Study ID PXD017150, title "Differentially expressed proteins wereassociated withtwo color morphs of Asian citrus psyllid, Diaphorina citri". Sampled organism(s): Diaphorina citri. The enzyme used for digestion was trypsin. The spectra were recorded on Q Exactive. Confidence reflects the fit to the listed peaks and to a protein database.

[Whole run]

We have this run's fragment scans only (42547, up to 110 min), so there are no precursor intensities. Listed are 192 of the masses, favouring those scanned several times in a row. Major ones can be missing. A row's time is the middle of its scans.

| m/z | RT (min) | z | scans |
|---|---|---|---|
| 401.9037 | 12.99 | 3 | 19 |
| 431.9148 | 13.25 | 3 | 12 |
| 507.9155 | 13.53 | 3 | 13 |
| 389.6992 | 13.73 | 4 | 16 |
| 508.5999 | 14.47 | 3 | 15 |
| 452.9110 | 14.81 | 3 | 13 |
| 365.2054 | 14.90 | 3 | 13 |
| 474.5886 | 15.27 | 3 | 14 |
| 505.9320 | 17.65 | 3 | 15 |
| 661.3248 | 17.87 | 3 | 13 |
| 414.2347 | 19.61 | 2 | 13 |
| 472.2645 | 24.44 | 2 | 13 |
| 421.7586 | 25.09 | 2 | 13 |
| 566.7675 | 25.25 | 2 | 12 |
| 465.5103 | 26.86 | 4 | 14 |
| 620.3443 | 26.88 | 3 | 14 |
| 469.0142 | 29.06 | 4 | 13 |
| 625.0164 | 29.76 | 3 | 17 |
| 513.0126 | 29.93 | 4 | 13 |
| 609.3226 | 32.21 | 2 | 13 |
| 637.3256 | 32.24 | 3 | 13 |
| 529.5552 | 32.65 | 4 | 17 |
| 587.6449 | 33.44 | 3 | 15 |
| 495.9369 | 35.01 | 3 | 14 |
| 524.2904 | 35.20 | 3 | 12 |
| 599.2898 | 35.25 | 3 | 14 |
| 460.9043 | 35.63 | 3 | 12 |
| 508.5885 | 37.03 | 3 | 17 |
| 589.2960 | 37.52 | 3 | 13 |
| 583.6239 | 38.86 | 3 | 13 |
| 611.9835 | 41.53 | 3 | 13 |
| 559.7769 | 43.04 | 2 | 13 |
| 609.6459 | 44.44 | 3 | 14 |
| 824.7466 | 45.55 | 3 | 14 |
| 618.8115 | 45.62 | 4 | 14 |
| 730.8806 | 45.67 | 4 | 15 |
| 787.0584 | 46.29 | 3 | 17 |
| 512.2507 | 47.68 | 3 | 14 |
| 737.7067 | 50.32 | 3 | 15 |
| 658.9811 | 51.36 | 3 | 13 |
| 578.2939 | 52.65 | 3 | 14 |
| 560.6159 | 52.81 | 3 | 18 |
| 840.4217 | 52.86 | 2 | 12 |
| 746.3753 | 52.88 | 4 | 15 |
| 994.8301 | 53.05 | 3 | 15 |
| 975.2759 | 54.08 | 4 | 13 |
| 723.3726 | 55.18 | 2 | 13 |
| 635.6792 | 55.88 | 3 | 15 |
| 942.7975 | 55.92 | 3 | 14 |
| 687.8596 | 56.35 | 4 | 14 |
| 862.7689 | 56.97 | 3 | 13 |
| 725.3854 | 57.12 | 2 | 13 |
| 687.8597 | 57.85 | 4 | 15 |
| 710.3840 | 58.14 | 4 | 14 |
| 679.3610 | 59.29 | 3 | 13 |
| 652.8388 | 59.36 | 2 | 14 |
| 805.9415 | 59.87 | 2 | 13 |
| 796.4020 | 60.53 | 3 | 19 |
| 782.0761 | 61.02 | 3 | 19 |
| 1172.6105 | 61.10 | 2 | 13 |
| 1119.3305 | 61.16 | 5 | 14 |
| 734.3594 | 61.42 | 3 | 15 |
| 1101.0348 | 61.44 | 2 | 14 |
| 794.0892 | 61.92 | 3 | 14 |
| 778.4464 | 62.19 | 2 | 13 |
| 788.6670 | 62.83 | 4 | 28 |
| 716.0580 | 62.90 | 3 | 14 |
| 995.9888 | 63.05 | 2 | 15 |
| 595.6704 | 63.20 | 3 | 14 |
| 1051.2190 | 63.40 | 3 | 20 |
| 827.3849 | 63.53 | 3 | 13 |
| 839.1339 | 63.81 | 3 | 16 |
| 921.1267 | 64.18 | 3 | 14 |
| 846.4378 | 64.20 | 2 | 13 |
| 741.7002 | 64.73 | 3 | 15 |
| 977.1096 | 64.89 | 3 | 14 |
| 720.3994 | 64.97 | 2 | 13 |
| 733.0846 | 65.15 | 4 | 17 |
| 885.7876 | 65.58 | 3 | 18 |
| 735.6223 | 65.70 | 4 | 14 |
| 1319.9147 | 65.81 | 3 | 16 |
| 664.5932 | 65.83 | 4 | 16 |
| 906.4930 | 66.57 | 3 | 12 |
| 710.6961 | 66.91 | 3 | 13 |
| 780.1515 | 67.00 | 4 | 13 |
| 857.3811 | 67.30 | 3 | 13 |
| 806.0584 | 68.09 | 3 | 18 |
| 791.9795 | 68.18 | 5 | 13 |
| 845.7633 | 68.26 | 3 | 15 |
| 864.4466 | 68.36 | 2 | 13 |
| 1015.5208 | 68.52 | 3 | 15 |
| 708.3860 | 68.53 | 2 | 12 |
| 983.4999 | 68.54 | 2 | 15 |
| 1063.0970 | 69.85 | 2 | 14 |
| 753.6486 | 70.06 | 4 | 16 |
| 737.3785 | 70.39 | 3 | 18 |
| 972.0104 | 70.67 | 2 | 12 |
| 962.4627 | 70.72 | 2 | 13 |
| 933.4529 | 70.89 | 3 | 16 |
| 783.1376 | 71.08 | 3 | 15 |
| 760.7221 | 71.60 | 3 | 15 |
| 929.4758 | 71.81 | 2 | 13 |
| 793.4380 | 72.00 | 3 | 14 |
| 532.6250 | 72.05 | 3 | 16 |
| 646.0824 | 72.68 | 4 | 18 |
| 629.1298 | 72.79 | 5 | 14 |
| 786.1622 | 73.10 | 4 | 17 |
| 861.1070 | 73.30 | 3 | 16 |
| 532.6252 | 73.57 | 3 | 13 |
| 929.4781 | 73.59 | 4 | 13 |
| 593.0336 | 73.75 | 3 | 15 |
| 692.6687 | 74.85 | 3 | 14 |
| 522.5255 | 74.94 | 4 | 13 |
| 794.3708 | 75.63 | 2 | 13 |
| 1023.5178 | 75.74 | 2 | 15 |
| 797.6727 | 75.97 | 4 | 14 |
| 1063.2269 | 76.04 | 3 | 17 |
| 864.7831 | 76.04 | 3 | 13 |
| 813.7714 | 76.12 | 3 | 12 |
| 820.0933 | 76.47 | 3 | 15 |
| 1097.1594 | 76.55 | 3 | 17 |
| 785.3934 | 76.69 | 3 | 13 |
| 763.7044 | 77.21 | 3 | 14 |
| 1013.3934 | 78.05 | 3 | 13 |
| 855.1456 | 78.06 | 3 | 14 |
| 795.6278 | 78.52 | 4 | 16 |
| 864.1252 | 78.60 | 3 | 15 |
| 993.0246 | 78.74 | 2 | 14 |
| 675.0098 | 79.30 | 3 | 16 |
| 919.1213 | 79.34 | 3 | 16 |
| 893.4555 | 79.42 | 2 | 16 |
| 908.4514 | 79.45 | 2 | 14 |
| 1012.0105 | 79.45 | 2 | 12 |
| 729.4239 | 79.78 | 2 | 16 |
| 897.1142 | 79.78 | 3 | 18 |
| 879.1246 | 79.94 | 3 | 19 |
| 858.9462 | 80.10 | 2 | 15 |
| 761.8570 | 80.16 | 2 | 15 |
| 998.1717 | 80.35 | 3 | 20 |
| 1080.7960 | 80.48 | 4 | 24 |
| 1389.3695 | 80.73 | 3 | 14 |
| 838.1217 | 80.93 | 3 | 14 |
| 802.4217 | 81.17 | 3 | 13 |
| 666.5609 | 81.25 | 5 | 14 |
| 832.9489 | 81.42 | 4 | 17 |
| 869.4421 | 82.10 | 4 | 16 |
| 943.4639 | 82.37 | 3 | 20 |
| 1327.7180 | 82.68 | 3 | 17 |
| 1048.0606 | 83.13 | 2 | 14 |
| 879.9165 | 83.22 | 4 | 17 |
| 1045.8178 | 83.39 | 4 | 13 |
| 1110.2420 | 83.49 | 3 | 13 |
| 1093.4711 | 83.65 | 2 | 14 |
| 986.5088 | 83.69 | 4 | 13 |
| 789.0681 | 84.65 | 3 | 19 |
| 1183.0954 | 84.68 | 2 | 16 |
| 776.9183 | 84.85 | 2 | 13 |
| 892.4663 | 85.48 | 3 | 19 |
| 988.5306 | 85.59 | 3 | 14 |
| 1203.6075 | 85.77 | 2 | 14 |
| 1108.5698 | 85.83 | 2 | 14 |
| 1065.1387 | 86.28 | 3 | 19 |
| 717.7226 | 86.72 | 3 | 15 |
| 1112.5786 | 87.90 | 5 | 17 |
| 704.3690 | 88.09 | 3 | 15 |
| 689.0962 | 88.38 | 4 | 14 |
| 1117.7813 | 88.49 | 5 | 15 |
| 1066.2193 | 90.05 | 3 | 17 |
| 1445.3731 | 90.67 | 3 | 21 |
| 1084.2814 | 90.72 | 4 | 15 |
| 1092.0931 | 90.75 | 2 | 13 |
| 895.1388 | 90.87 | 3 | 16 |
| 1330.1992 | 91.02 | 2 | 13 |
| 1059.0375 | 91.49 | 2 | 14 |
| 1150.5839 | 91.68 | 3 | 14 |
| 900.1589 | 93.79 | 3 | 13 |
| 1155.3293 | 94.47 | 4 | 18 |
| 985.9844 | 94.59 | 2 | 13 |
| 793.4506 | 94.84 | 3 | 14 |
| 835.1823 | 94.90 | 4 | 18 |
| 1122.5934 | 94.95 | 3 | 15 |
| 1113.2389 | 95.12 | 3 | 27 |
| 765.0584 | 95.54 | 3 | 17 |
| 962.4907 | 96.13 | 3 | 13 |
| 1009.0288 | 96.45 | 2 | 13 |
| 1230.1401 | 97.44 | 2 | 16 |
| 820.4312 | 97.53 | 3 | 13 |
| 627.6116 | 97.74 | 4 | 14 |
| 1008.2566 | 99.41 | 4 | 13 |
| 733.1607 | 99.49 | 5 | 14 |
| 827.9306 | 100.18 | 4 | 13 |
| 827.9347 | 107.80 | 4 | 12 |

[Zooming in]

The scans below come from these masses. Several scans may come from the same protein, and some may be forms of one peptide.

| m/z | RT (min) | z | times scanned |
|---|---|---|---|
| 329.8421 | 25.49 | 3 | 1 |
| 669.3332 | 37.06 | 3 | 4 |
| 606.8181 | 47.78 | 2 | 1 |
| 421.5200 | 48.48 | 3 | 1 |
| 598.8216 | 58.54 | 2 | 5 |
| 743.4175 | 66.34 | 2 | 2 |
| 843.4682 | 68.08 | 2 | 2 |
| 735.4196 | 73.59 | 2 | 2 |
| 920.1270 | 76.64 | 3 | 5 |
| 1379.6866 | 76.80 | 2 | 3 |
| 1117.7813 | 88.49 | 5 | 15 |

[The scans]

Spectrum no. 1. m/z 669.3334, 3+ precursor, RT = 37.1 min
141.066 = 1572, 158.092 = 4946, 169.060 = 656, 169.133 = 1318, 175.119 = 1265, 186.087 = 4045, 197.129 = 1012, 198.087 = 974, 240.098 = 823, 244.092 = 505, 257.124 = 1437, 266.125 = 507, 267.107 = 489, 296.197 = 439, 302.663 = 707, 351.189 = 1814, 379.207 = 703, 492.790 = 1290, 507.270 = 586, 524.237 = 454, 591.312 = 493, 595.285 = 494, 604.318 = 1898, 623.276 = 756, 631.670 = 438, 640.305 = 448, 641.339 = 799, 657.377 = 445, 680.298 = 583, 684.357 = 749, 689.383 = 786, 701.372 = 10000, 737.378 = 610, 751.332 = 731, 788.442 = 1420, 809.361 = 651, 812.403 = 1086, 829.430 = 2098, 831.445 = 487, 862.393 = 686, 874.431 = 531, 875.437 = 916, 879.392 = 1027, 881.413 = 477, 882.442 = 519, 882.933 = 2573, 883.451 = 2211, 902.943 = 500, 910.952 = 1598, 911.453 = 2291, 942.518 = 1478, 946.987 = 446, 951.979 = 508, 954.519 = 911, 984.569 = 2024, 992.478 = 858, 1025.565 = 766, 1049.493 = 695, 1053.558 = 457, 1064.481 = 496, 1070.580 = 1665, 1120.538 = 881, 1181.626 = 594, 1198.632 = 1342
Putative peptide: NAAGDLEHQQIQPPQGFR
ID confidence: 0.99
Protein: Pyruvate carboxylase, mitochondrial isoform X1 (LOC103506729, A0A3Q0IMQ9)
Fragment assignments: a(2) (158.092), b(2)-NH3 (169.060), y(1) (175.119), b(2) (186.087), b(3)-NH3 (240.098), internal AGD (244.092), b(3) (257.124), internal HQ (266.125), internal EH (267.107), y(5)++ (302.663), y(6)++ (351.189), y(3) (379.207), y(4) (507.270), b(6)-H2O (524.237), y(10)-NH3++ (591.312), y(5) (604.318), y(6)-NH3 (684.357), y(6) (701.372), y(7)-NH3 (812.403), y(7) (829.430), y(15)++ (875.437), y(16)++ (910.952), y(16)++ M+1 (911.453), y(8) (942.518), y(9)-NH3 (1053.558), b(10) (1064.481), y(9) (1070.580), y(10) (1198.632)

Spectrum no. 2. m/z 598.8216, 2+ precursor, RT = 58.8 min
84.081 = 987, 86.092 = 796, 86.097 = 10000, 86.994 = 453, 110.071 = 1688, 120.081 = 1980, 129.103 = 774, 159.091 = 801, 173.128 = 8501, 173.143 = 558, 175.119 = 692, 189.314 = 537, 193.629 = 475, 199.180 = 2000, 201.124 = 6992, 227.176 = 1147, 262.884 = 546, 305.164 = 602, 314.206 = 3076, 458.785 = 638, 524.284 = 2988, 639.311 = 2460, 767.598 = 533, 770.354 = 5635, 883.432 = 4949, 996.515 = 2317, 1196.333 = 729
Putative peptide: SLLLMDTTFR
ID confidence: 0.99
Protein: Pyruvate carboxylase, mitochondrial isoform X1 (LOC103506729, A0A3Q0IMQ9)
Fragment assignments: Imm-L/I (86.097), Imm-F (120.081), a(2) (173.128), y(1) (175.119), internal LL-CO (199.180), b(2) (201.124), internal LL (227.176), y(2)-NH3 (305.164), b(3) (314.206), y(4) (524.284), y(5) (639.311), y(6) (770.354), y(7) (883.432), y(8) (996.515)

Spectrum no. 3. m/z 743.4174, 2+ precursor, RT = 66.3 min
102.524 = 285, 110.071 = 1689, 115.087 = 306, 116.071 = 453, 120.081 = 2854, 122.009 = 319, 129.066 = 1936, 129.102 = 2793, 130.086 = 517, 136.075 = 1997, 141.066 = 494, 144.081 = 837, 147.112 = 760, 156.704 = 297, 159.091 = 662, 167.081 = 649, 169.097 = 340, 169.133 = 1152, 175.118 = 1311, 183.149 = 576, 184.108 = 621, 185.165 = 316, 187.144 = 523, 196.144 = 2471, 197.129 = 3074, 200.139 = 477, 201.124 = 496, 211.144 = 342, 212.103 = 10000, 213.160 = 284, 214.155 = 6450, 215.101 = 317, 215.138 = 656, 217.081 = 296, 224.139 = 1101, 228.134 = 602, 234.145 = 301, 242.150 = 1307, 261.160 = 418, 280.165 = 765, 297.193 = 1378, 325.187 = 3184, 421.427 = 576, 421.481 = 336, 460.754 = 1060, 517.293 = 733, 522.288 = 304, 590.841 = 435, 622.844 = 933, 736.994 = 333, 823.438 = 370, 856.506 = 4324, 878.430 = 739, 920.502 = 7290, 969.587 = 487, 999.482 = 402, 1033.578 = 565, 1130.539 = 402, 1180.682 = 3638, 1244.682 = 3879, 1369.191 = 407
Putative peptide: QIPNIPFQM[Oxidation]LLR
ID confidence: 0.90
Protein: Pyruvate carboxylase, mitochondrial isoform X1 (LOC103506729, A0A3Q0IMQ9)
Fragment assignments: Imm-F (120.081), y(1) (175.118), a(2) (214.155), b(2)-H2O (224.139), b(2) (242.150), internal IPN (325.187), y(7)++ (460.754), y(8)++ (517.293), y(10)-CH4SO++ (590.841), y(10)++ (622.844), y(7)-CH4SO (856.506), y(7) (920.502), y(8)-CH4SO (969.587), y(8) (1033.578), y(10)-CH4SO (1180.682), y(10) (1244.682)

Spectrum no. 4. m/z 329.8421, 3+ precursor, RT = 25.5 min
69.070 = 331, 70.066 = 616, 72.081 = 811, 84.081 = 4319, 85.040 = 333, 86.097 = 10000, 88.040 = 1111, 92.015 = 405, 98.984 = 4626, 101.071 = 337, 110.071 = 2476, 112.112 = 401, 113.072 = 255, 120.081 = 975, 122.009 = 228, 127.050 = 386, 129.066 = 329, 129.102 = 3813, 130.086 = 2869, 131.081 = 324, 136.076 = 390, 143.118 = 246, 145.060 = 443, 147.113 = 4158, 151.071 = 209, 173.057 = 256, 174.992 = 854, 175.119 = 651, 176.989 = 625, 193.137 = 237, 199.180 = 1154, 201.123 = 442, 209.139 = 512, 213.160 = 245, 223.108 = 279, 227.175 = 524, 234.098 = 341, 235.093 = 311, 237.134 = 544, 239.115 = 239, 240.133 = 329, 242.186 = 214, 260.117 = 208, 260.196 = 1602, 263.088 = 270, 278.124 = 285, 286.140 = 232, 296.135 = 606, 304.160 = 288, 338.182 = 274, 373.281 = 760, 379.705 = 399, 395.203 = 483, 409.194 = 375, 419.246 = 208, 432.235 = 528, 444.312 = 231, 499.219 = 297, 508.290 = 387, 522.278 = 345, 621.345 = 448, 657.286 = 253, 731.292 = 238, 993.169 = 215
Putative peptide: AGTHVLC[Methylthio]IK
ID confidence: 0.99
Protein: Pyruvate carboxylase, mitochondrial isoform X1 (LOC103506729, A0A3Q0IMQ9)
Fragment assignments: Imm-V (72.081), Imm-K-NH3 (84.081), Imm-L/I (86.097), a(2) (101.071), Imm-H (110.071), b(2) (129.066), y(1)-H2O (129.102), y(1)-NH3 (130.086), y(1) (147.113), internal HV-CO (209.139), internal VL (213.160), internal LC[Methylthio]-CO (235.093), internal HV (237.134), internal TH (239.115), y(2)-H2O (242.186), y(2) (260.196), internal LC[Methylthio] (263.088), internal GTH-H2O (278.124), internal GTH (296.135), internal THV (338.182), y(6)++ (379.705), internal GTHV (395.203), y(3) (409.194), internal HVLC[Methylthio] (499.219), y(4) (522.278), y(5) (621.345)

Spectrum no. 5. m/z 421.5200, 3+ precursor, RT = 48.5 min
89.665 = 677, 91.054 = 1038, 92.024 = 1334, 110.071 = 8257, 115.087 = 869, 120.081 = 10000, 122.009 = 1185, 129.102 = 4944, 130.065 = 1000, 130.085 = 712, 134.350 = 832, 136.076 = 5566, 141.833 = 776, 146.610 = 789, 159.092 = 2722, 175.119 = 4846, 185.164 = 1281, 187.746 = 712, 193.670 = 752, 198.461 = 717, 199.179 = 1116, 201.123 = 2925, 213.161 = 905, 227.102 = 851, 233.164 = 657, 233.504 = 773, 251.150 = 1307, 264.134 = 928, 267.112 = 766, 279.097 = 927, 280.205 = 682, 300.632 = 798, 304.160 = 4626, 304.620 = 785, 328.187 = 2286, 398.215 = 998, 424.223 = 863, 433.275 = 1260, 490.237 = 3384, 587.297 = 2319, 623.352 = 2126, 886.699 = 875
Putative peptide: FLHEC[Methylthio]PWER
ID confidence: 0.99
Protein: Pyruvate carboxylase, mitochondrial isoform X1 (LOC103506729, A0A3Q0IMQ9)
Fragment assignments: Imm-H (110.071), Imm-F (120.081), Imm-W (159.092), y(1) (175.119), a(2) (233.164), internal LH (251.150), b(4)++ (264.134), y(2) (304.160), b(3) (398.215), y(3) (490.237), y(4) (587.297)

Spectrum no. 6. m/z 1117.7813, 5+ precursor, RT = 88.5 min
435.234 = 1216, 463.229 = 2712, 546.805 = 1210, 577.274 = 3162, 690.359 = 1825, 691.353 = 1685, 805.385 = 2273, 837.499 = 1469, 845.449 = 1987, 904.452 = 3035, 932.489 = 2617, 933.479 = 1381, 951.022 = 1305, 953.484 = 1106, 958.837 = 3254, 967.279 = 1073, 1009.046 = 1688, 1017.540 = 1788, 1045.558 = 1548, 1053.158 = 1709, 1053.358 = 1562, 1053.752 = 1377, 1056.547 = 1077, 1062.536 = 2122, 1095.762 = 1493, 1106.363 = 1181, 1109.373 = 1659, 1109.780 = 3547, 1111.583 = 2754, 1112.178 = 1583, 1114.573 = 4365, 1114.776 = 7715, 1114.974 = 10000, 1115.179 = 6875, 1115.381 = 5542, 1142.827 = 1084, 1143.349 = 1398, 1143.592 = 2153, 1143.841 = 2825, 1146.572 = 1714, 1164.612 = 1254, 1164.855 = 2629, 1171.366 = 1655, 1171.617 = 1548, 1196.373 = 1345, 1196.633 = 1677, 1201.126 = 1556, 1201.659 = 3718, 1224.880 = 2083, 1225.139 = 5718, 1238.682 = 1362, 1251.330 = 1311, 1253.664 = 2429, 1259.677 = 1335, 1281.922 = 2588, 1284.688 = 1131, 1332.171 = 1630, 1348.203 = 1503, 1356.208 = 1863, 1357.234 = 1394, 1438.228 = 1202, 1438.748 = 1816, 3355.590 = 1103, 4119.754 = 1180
Putative peptide: unidentified

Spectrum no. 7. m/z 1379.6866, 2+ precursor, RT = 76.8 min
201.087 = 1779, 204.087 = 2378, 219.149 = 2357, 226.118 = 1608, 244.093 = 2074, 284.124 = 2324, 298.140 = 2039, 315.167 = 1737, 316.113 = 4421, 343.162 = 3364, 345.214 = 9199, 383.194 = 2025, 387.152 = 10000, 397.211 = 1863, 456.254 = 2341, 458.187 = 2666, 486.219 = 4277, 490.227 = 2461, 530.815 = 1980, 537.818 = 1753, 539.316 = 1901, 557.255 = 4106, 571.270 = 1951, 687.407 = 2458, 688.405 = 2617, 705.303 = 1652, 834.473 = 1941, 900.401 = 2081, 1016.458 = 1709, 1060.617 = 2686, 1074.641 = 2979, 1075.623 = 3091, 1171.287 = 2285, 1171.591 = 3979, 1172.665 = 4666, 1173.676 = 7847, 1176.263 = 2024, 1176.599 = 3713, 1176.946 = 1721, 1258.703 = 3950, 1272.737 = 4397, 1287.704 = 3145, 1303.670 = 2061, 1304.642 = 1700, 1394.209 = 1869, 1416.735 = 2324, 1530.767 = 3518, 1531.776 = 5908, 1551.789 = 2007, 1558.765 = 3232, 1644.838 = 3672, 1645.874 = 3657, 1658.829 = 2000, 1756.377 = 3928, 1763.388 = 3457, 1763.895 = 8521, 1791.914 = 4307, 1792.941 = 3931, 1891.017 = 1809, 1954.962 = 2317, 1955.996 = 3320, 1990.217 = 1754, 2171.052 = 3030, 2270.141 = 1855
Putative peptide: FVNGAVDTYFIDEN[Deamidated]PQLFTLQPTK
ID confidence: 0.99
Protein: Pyruvate carboxylase, mitochondrial isoform X1 (LOC103506729, A0A3Q0IMQ9)
Fragment assignments: a(2) (219.149), internal GAVD (343.162), y(3) (345.214), y(4)-NH3 (456.254), y(6) (687.407), y(7) (834.473), y(9) (1075.623), y(10) (1172.665), y(11) (1287.704), y(12) (1416.735), y(13) (1531.776), y(14) (1644.838), y(15) (1791.914), y(16) (1954.962), y(18) (2171.052), y(19) (2270.141)

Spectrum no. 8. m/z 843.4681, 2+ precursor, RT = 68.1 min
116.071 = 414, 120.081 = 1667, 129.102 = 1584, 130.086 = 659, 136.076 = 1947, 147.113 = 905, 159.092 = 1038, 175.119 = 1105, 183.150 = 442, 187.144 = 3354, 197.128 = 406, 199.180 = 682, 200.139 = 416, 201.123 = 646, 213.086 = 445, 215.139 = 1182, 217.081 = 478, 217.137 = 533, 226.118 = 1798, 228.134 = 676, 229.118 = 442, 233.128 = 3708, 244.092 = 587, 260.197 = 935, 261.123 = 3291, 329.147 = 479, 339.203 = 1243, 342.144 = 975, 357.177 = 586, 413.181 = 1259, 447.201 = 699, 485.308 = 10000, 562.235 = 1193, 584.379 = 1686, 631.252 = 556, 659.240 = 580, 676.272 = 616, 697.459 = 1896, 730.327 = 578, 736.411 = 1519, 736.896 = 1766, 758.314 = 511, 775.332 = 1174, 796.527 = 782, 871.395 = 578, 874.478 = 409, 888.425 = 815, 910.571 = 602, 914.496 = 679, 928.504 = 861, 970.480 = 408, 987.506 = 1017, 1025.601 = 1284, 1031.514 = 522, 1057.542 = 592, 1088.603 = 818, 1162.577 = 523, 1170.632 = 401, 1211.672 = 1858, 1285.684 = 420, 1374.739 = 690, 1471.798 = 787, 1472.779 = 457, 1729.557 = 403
Putative peptide: no confident match

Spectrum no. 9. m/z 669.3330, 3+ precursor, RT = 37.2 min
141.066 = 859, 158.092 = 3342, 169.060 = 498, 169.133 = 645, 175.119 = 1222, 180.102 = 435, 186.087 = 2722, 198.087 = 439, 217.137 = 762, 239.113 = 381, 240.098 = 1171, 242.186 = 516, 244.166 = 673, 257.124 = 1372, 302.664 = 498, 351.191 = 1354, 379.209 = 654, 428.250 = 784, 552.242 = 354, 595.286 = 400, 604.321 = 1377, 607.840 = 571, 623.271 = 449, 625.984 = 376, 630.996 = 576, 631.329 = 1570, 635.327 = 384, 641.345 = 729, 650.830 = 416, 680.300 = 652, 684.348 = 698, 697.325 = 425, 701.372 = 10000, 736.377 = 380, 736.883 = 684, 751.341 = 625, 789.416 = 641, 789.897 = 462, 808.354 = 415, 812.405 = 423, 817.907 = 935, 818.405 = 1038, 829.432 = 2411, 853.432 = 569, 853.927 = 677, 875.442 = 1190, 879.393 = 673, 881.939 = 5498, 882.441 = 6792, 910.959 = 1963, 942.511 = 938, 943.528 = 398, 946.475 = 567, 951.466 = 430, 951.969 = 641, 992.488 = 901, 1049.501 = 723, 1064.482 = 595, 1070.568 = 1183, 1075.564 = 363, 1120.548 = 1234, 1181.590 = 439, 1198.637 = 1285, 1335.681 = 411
The same precursor as scan 1 and at about the same time. Shared peaks include scan 1's y(6), y(6)++, y(7), y(8), y(9), y(10), y(15)++ and y(16)++.
Putative peptide: NAAGDLEHQQIQPPQGFR
ID confidence: 0.99
Protein: Pyruvate carboxylase, mitochondrial isoform X1 (LOC103506729, A0A3Q0IMQ9)
Fragment assignments: a(2) (158.092), b(2)-NH3 (169.060), y(1) (175.119), b(2) (186.087), b(3)-H2O (239.113), b(3)-NH3 (240.098), b(3) (257.124), y(5)++ (302.664), y(6)++ (351.191), y(3) (379.209), y(5) (604.321), y(6)-NH3 (684.348), y(6) (701.372), y(13)++ (789.416), b(8) (808.354), y(7)-NH3 (812.405), y(7) (829.432), y(15)++ (875.442), y(16)++ (910.959), y(8) (942.511), y(17)++ (946.475), b(10) (1064.482), y(9) (1070.568), y(10) (1198.637), y(11) (1335.681)

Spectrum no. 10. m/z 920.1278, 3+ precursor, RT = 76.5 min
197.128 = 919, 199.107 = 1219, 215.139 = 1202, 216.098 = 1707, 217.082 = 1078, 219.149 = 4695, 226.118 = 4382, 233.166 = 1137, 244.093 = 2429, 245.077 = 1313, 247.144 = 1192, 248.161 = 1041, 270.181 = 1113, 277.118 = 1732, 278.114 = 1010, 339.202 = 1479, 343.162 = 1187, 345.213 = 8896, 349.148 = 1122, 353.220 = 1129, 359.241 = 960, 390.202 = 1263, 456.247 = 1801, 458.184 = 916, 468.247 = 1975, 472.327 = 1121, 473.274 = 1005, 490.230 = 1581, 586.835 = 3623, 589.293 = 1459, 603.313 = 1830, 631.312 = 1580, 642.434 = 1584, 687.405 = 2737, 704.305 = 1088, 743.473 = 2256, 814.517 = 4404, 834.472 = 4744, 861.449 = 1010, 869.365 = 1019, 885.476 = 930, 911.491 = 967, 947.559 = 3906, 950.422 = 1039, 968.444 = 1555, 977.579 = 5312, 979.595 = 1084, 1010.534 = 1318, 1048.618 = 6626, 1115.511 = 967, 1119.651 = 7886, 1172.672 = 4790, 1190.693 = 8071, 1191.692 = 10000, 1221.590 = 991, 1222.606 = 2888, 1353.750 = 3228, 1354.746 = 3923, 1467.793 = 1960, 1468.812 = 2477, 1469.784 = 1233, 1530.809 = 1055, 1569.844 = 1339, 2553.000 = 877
Same neutral mass as scan 7, in a different charge state and at about the same time. A modification may sit on another residue here, which would move the fragments between the two sites. Shared peaks include that scan's y(3), y(6), y(7) and y(10).
Putative peptide: FVN[Deamidated]GAVDTYFIDENPQLFTLQPTK
ID confidence: 0.95
Protein: Pyruvate carboxylase, mitochondrial isoform X1 (LOC103506729, A0A3Q0IMQ9)
Fragment assignments: a(2) (219.149), internal N[Deamidated]GA (244.093), b(2) (247.144), y(2) (248.161), internal PQL (339.202), internal VN[Deamidated]GA (343.162), y(3) (345.213), y(4)-NH3 (456.247), y(4) (473.274), b(5) (490.230), y(10)++ (586.835), b(6) (589.293), y(6) (687.405), y(7) (834.472), y(8) (947.559), b(9)-H2O (950.422), b(9) (968.444), b(10) (1115.511), y(10) (1172.672)

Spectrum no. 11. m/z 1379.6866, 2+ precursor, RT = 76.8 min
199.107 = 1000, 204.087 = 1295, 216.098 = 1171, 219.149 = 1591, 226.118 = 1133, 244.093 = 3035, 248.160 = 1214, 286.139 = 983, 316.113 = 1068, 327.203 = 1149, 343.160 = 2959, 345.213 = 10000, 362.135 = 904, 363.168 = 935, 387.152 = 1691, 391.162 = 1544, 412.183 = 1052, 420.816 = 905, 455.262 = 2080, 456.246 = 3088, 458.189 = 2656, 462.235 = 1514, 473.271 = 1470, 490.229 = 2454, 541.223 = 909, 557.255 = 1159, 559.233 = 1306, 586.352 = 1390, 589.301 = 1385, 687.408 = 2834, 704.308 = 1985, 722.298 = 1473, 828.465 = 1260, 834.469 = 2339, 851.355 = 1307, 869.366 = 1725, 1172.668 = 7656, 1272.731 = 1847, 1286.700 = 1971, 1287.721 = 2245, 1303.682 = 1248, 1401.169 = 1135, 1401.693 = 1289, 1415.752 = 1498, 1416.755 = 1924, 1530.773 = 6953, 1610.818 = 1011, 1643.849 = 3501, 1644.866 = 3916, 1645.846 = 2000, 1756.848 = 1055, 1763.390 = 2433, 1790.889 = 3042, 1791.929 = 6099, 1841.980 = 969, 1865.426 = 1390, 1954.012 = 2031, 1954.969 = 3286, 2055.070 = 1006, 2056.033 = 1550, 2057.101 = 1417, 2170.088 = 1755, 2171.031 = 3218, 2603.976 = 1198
Same precursor as scan 7 and at about the same time. A modification may sit on another residue here, which would move the fragments between the two sites. Recurring here: scan 7's y(3), y(6), y(7) and y(10).
Putative peptide: FVN[Deamidated]GAVDTYFIDENPQLFTLQPTK
ID confidence: 0.90
Protein: Pyruvate carboxylase, mitochondrial isoform X1 (LOC103506729, A0A3Q0IMQ9)
Fragment assignments: internal PT (199.107), internal EN-CO (216.098), a(2) (219.149), internal PQ (226.118), internal EN (244.093), y(2) (248.160), internal AVD (286.139), y(3)-H2O (327.203), internal VN[Deamidated]GA (343.160), y(3) (345.213), y(4)-H2O (455.262), y(4)-NH3 (456.246), a(5) (462.235), y(4) (473.271), b(5) (490.229), y(5) (586.352), b(6) (589.301), y(6) (687.408), y(7) (834.469), y(10) (1172.668), y(11) (1286.700), y(12) (1415.752), y(12) M+1 (1416.755), y(13) (1530.773), y(14) (1643.849), y(14) M+1 (1644.866), y(16) (1954.012), y(17) (2055.070), y(18) (2170.088)

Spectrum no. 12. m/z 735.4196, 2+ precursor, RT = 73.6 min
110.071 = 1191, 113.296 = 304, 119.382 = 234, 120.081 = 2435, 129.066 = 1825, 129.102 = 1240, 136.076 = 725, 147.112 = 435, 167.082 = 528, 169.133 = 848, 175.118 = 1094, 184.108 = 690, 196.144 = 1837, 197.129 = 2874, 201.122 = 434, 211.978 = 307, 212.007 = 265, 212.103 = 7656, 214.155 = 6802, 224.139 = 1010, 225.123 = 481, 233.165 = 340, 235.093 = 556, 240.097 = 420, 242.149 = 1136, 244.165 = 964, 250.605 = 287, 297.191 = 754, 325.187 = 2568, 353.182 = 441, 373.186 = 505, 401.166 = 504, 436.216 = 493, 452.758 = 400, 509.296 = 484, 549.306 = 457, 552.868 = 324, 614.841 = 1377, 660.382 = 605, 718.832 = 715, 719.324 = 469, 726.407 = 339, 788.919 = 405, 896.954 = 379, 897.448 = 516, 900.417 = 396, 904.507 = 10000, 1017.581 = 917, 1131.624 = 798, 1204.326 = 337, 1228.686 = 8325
Relative to scan 3, the neutral mass is about 16.00 Da lighter. Recurring here: scan 3's b(2) and y(1). Moved by the same mass, divided by the ion's charge: that scan's y(7) to 904.507, y(7)++ to 452.758, y(8) to 1017.581, y(8)++ to 509.296, y(10) to 1228.686.
Putative peptide: QIPNIPFQMLLR
ID confidence: 0.99
Protein: Pyruvate carboxylase, mitochondrial isoform X1 (LOC103506729, A0A3Q0IMQ9)
Fragment assignments: Imm-F (120.081), y(1) (175.118), internal PN-CO (184.108), internal PN (212.103), a(2) (214.155), b(2)-H2O (224.139), b(2)-NH3 (225.123), b(2) (242.149), internal IPN (325.187), internal PFQ (373.186), b(4)-NH3 (436.216), y(7)++ (452.758), y(8)++ (509.296), b(5)-NH3 (549.306), y(10)++ (614.841), y(5) (660.382), precursor-H2O++ (726.407), y(7) (904.507), y(8) (1017.581), y(9) (1131.624), y(10) (1228.686)

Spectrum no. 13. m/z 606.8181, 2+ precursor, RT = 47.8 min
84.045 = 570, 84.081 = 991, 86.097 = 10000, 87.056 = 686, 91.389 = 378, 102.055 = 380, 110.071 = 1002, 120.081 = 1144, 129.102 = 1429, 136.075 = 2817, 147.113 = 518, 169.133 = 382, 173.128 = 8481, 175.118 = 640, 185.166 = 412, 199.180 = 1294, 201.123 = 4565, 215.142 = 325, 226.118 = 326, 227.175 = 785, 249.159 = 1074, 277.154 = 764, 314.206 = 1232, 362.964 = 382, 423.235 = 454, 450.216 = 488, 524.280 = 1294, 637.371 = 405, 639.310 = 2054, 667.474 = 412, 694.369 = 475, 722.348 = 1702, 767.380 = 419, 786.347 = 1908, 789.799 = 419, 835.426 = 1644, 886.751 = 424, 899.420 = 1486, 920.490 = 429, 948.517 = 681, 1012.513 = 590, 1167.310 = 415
Relative to scan 2, the neutral mass is about 15.99 Da heavier. Recurring here: scan 2's b(2), b(3), y(1), y(4) and y(5). Moved by the same mass: scan 2's y(6) to 786.347, y(7) to 899.420, y(8) to 1012.513.
Putative peptide: SLLLM[Oxidation]DTTFR
ID confidence: 0.99
Protein: Pyruvate carboxylase, mitochondrial isoform X1 (LOC103506729, A0A3Q0IMQ9)
Fragment assignments: Imm-L/I (86.097), Imm-F (120.081), a(2) (173.128), y(1) (175.118), internal LL-CO (199.180), b(2) (201.123), internal LL (227.175), b(3) (314.206), y(3) (423.235), y(7)++ (450.216), y(4) (524.280), y(5) (639.310), y(6)-CH4SO (722.348), y(6) (786.347), y(7)-CH4SO (835.426), y(7) (899.420), y(8)-CH4SO (948.517), y(8) (1012.513)

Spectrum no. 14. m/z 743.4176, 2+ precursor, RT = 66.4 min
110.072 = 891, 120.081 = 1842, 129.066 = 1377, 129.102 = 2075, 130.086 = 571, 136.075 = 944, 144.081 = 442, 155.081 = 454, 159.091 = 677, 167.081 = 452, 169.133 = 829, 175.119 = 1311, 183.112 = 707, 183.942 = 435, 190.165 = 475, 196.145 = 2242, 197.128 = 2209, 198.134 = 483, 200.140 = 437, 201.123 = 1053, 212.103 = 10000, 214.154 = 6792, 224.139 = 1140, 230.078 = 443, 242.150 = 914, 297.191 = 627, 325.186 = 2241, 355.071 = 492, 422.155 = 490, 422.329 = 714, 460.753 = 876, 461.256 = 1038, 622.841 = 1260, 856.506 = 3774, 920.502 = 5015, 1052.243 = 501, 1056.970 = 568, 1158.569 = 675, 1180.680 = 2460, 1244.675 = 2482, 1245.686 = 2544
The same precursor as scan 3 and at about the same time. The peaks in common include that scan's b(2), y(1), y(7), y(7)++, y(10) and y(10)++.
Putative peptide: QIPNIPFQM[Oxidation]LLR
ID confidence: 0.90
Protein: Pyruvate carboxylase, mitochondrial isoform X1 (LOC103506729, A0A3Q0IMQ9)
Fragment assignments: Imm-F (120.081), y(1) (175.119), a(2) (214.154), b(2)-H2O (224.139), b(2) (242.150), internal IPN (325.186), y(7)++ (460.753), y(10)++ (622.841), y(7)-CH4SO (856.506), y(7) (920.502), y(10)-CH4SO (1180.680), y(10) (1244.675), y(10) M+1 (1245.686)

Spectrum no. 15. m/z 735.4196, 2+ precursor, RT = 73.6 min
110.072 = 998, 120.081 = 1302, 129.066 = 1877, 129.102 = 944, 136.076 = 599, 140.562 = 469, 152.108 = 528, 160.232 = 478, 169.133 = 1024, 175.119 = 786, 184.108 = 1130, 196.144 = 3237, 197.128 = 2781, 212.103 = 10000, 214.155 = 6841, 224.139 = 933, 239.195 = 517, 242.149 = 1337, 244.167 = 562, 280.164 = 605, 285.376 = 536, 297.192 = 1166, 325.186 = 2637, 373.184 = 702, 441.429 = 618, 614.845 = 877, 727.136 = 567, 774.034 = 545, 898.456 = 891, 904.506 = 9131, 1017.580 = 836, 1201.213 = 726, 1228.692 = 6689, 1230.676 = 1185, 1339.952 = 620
The same precursor as scan 12 and at about the same time. The peaks in common include scan 12's b(2), y(1), y(7), y(8), y(10) and y(10)++.
Putative peptide: QIPNIPFQMLLR
ID confidence: 0.90
Protein: Pyruvate carboxylase, mitochondrial isoform X1 (LOC103506729, A0A3Q0IMQ9)
Fragment assignments: Imm-F (120.081), y(1) (175.119), internal PN-CO (184.108), internal PN (212.103), a(2) (214.155), b(2)-H2O (224.139), b(2) (242.149), internal IPN (325.186), internal PFQ (373.184), y(10)++ (614.845), y(7) (904.506), y(8) (1017.580), y(10) (1228.692)

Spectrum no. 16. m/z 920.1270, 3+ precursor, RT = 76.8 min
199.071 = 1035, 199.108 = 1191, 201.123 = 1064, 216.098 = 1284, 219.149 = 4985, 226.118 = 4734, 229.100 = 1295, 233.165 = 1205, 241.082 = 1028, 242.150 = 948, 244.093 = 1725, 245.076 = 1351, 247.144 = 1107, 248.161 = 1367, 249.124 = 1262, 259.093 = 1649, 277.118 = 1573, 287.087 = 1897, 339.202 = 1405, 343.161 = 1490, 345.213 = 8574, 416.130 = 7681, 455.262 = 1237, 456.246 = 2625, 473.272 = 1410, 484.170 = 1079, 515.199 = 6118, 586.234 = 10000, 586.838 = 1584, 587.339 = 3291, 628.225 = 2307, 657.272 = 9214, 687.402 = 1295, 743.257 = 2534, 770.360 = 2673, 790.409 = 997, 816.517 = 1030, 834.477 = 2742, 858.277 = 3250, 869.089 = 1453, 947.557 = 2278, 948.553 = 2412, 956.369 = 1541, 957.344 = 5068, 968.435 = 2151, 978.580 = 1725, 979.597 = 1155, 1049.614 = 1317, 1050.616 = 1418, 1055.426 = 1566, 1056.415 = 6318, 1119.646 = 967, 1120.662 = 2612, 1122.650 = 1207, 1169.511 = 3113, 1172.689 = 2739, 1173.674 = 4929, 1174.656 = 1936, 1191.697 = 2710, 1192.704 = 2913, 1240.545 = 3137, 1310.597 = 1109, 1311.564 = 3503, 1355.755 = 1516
The same neutral mass as scan 7, at another charge and at about the same time. A modification may sit on another residue here, which would move the fragments between the two sites. The peaks in common include scan 7's y(3), y(6) and y(7).
Putative peptide: FVN[Deamidated]GAVDTYFIDENPQLFTLQPTK
ID confidence: 0.75
Protein: Pyruvate carboxylase, mitochondrial isoform X1 (LOC103506729, A0A3Q0IMQ9), if the peptide is right
Fragment assignments: a(2) (219.149), internal N[Deamidated]GA (244.093), b(2) (247.144), y(2) (248.161), internal PQL (339.202), internal VN[Deamidated]GA (343.161), y(3) (345.213), y(4)-H2O (455.262), y(4)-NH3 (456.246), y(4) (473.272), y(10)++ (586.838), y(6) (687.402), y(7) (834.477), y(8) (947.557), y(8) M+1 (948.553), b(9) (968.435)

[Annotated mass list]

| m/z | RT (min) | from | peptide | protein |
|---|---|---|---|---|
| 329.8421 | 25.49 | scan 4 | AGTHVLC[Methylthio]IK | Pyruvate carboxylase, mitochondrial isoform X1 (A0A3Q0IMQ9) |
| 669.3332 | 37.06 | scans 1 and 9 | NAAGDLEHQQIQPPQGFR | Pyruvate carboxylase, mitochondrial isoform X1 (A0A3Q0IMQ9) |
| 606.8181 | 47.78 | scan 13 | SLLLM[Oxidation]DTTFR | Pyruvate carboxylase, mitochondrial isoform X1 (A0A3Q0IMQ9) |
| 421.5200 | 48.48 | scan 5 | FLHEC[Methylthio]PWER | Pyruvate carboxylase, mitochondrial isoform X1 (A0A3Q0IMQ9) |
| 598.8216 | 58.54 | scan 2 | SLLLMDTTFR | Pyruvate carboxylase, mitochondrial isoform X1 (A0A3Q0IMQ9) |
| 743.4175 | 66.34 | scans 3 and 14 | QIPNIPFQM[Oxidation]LLR | Pyruvate carboxylase, mitochondrial isoform X1 (A0A3Q0IMQ9) |
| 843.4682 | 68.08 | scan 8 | unlabelled | - |
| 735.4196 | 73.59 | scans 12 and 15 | QIPNIPFQMLLR | Pyruvate carboxylase, mitochondrial isoform X1 (A0A3Q0IMQ9) |
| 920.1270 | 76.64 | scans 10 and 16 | FVN[Deamidated]GAVDTYFIDENPQLFTLQPTK | Pyruvate carboxylase, mitochondrial isoform X1 (A0A3Q0IMQ9) |
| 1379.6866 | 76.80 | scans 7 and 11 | FVNGAVDTYFIDEN[Deamidated]PQLFTLQPTK | Pyruvate carboxylase, mitochondrial isoform X1 (A0A3Q0IMQ9) |
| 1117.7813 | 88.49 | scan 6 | unlabelled | - |

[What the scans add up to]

- Scans 1, 2, 3, 4, 5, 7, 9, 10, 11, 12, 13, 14 and 15: 6 peptides of Pyruvate carboxylase, mitochondrial isoform X1 (LOC103506729, A0A3Q0IMQ9). These scans cover residues 471-494, 543-560, 580-589, 636-644, 651-662 and 751-759 of its 770 residues. Scan 16 may belong here too.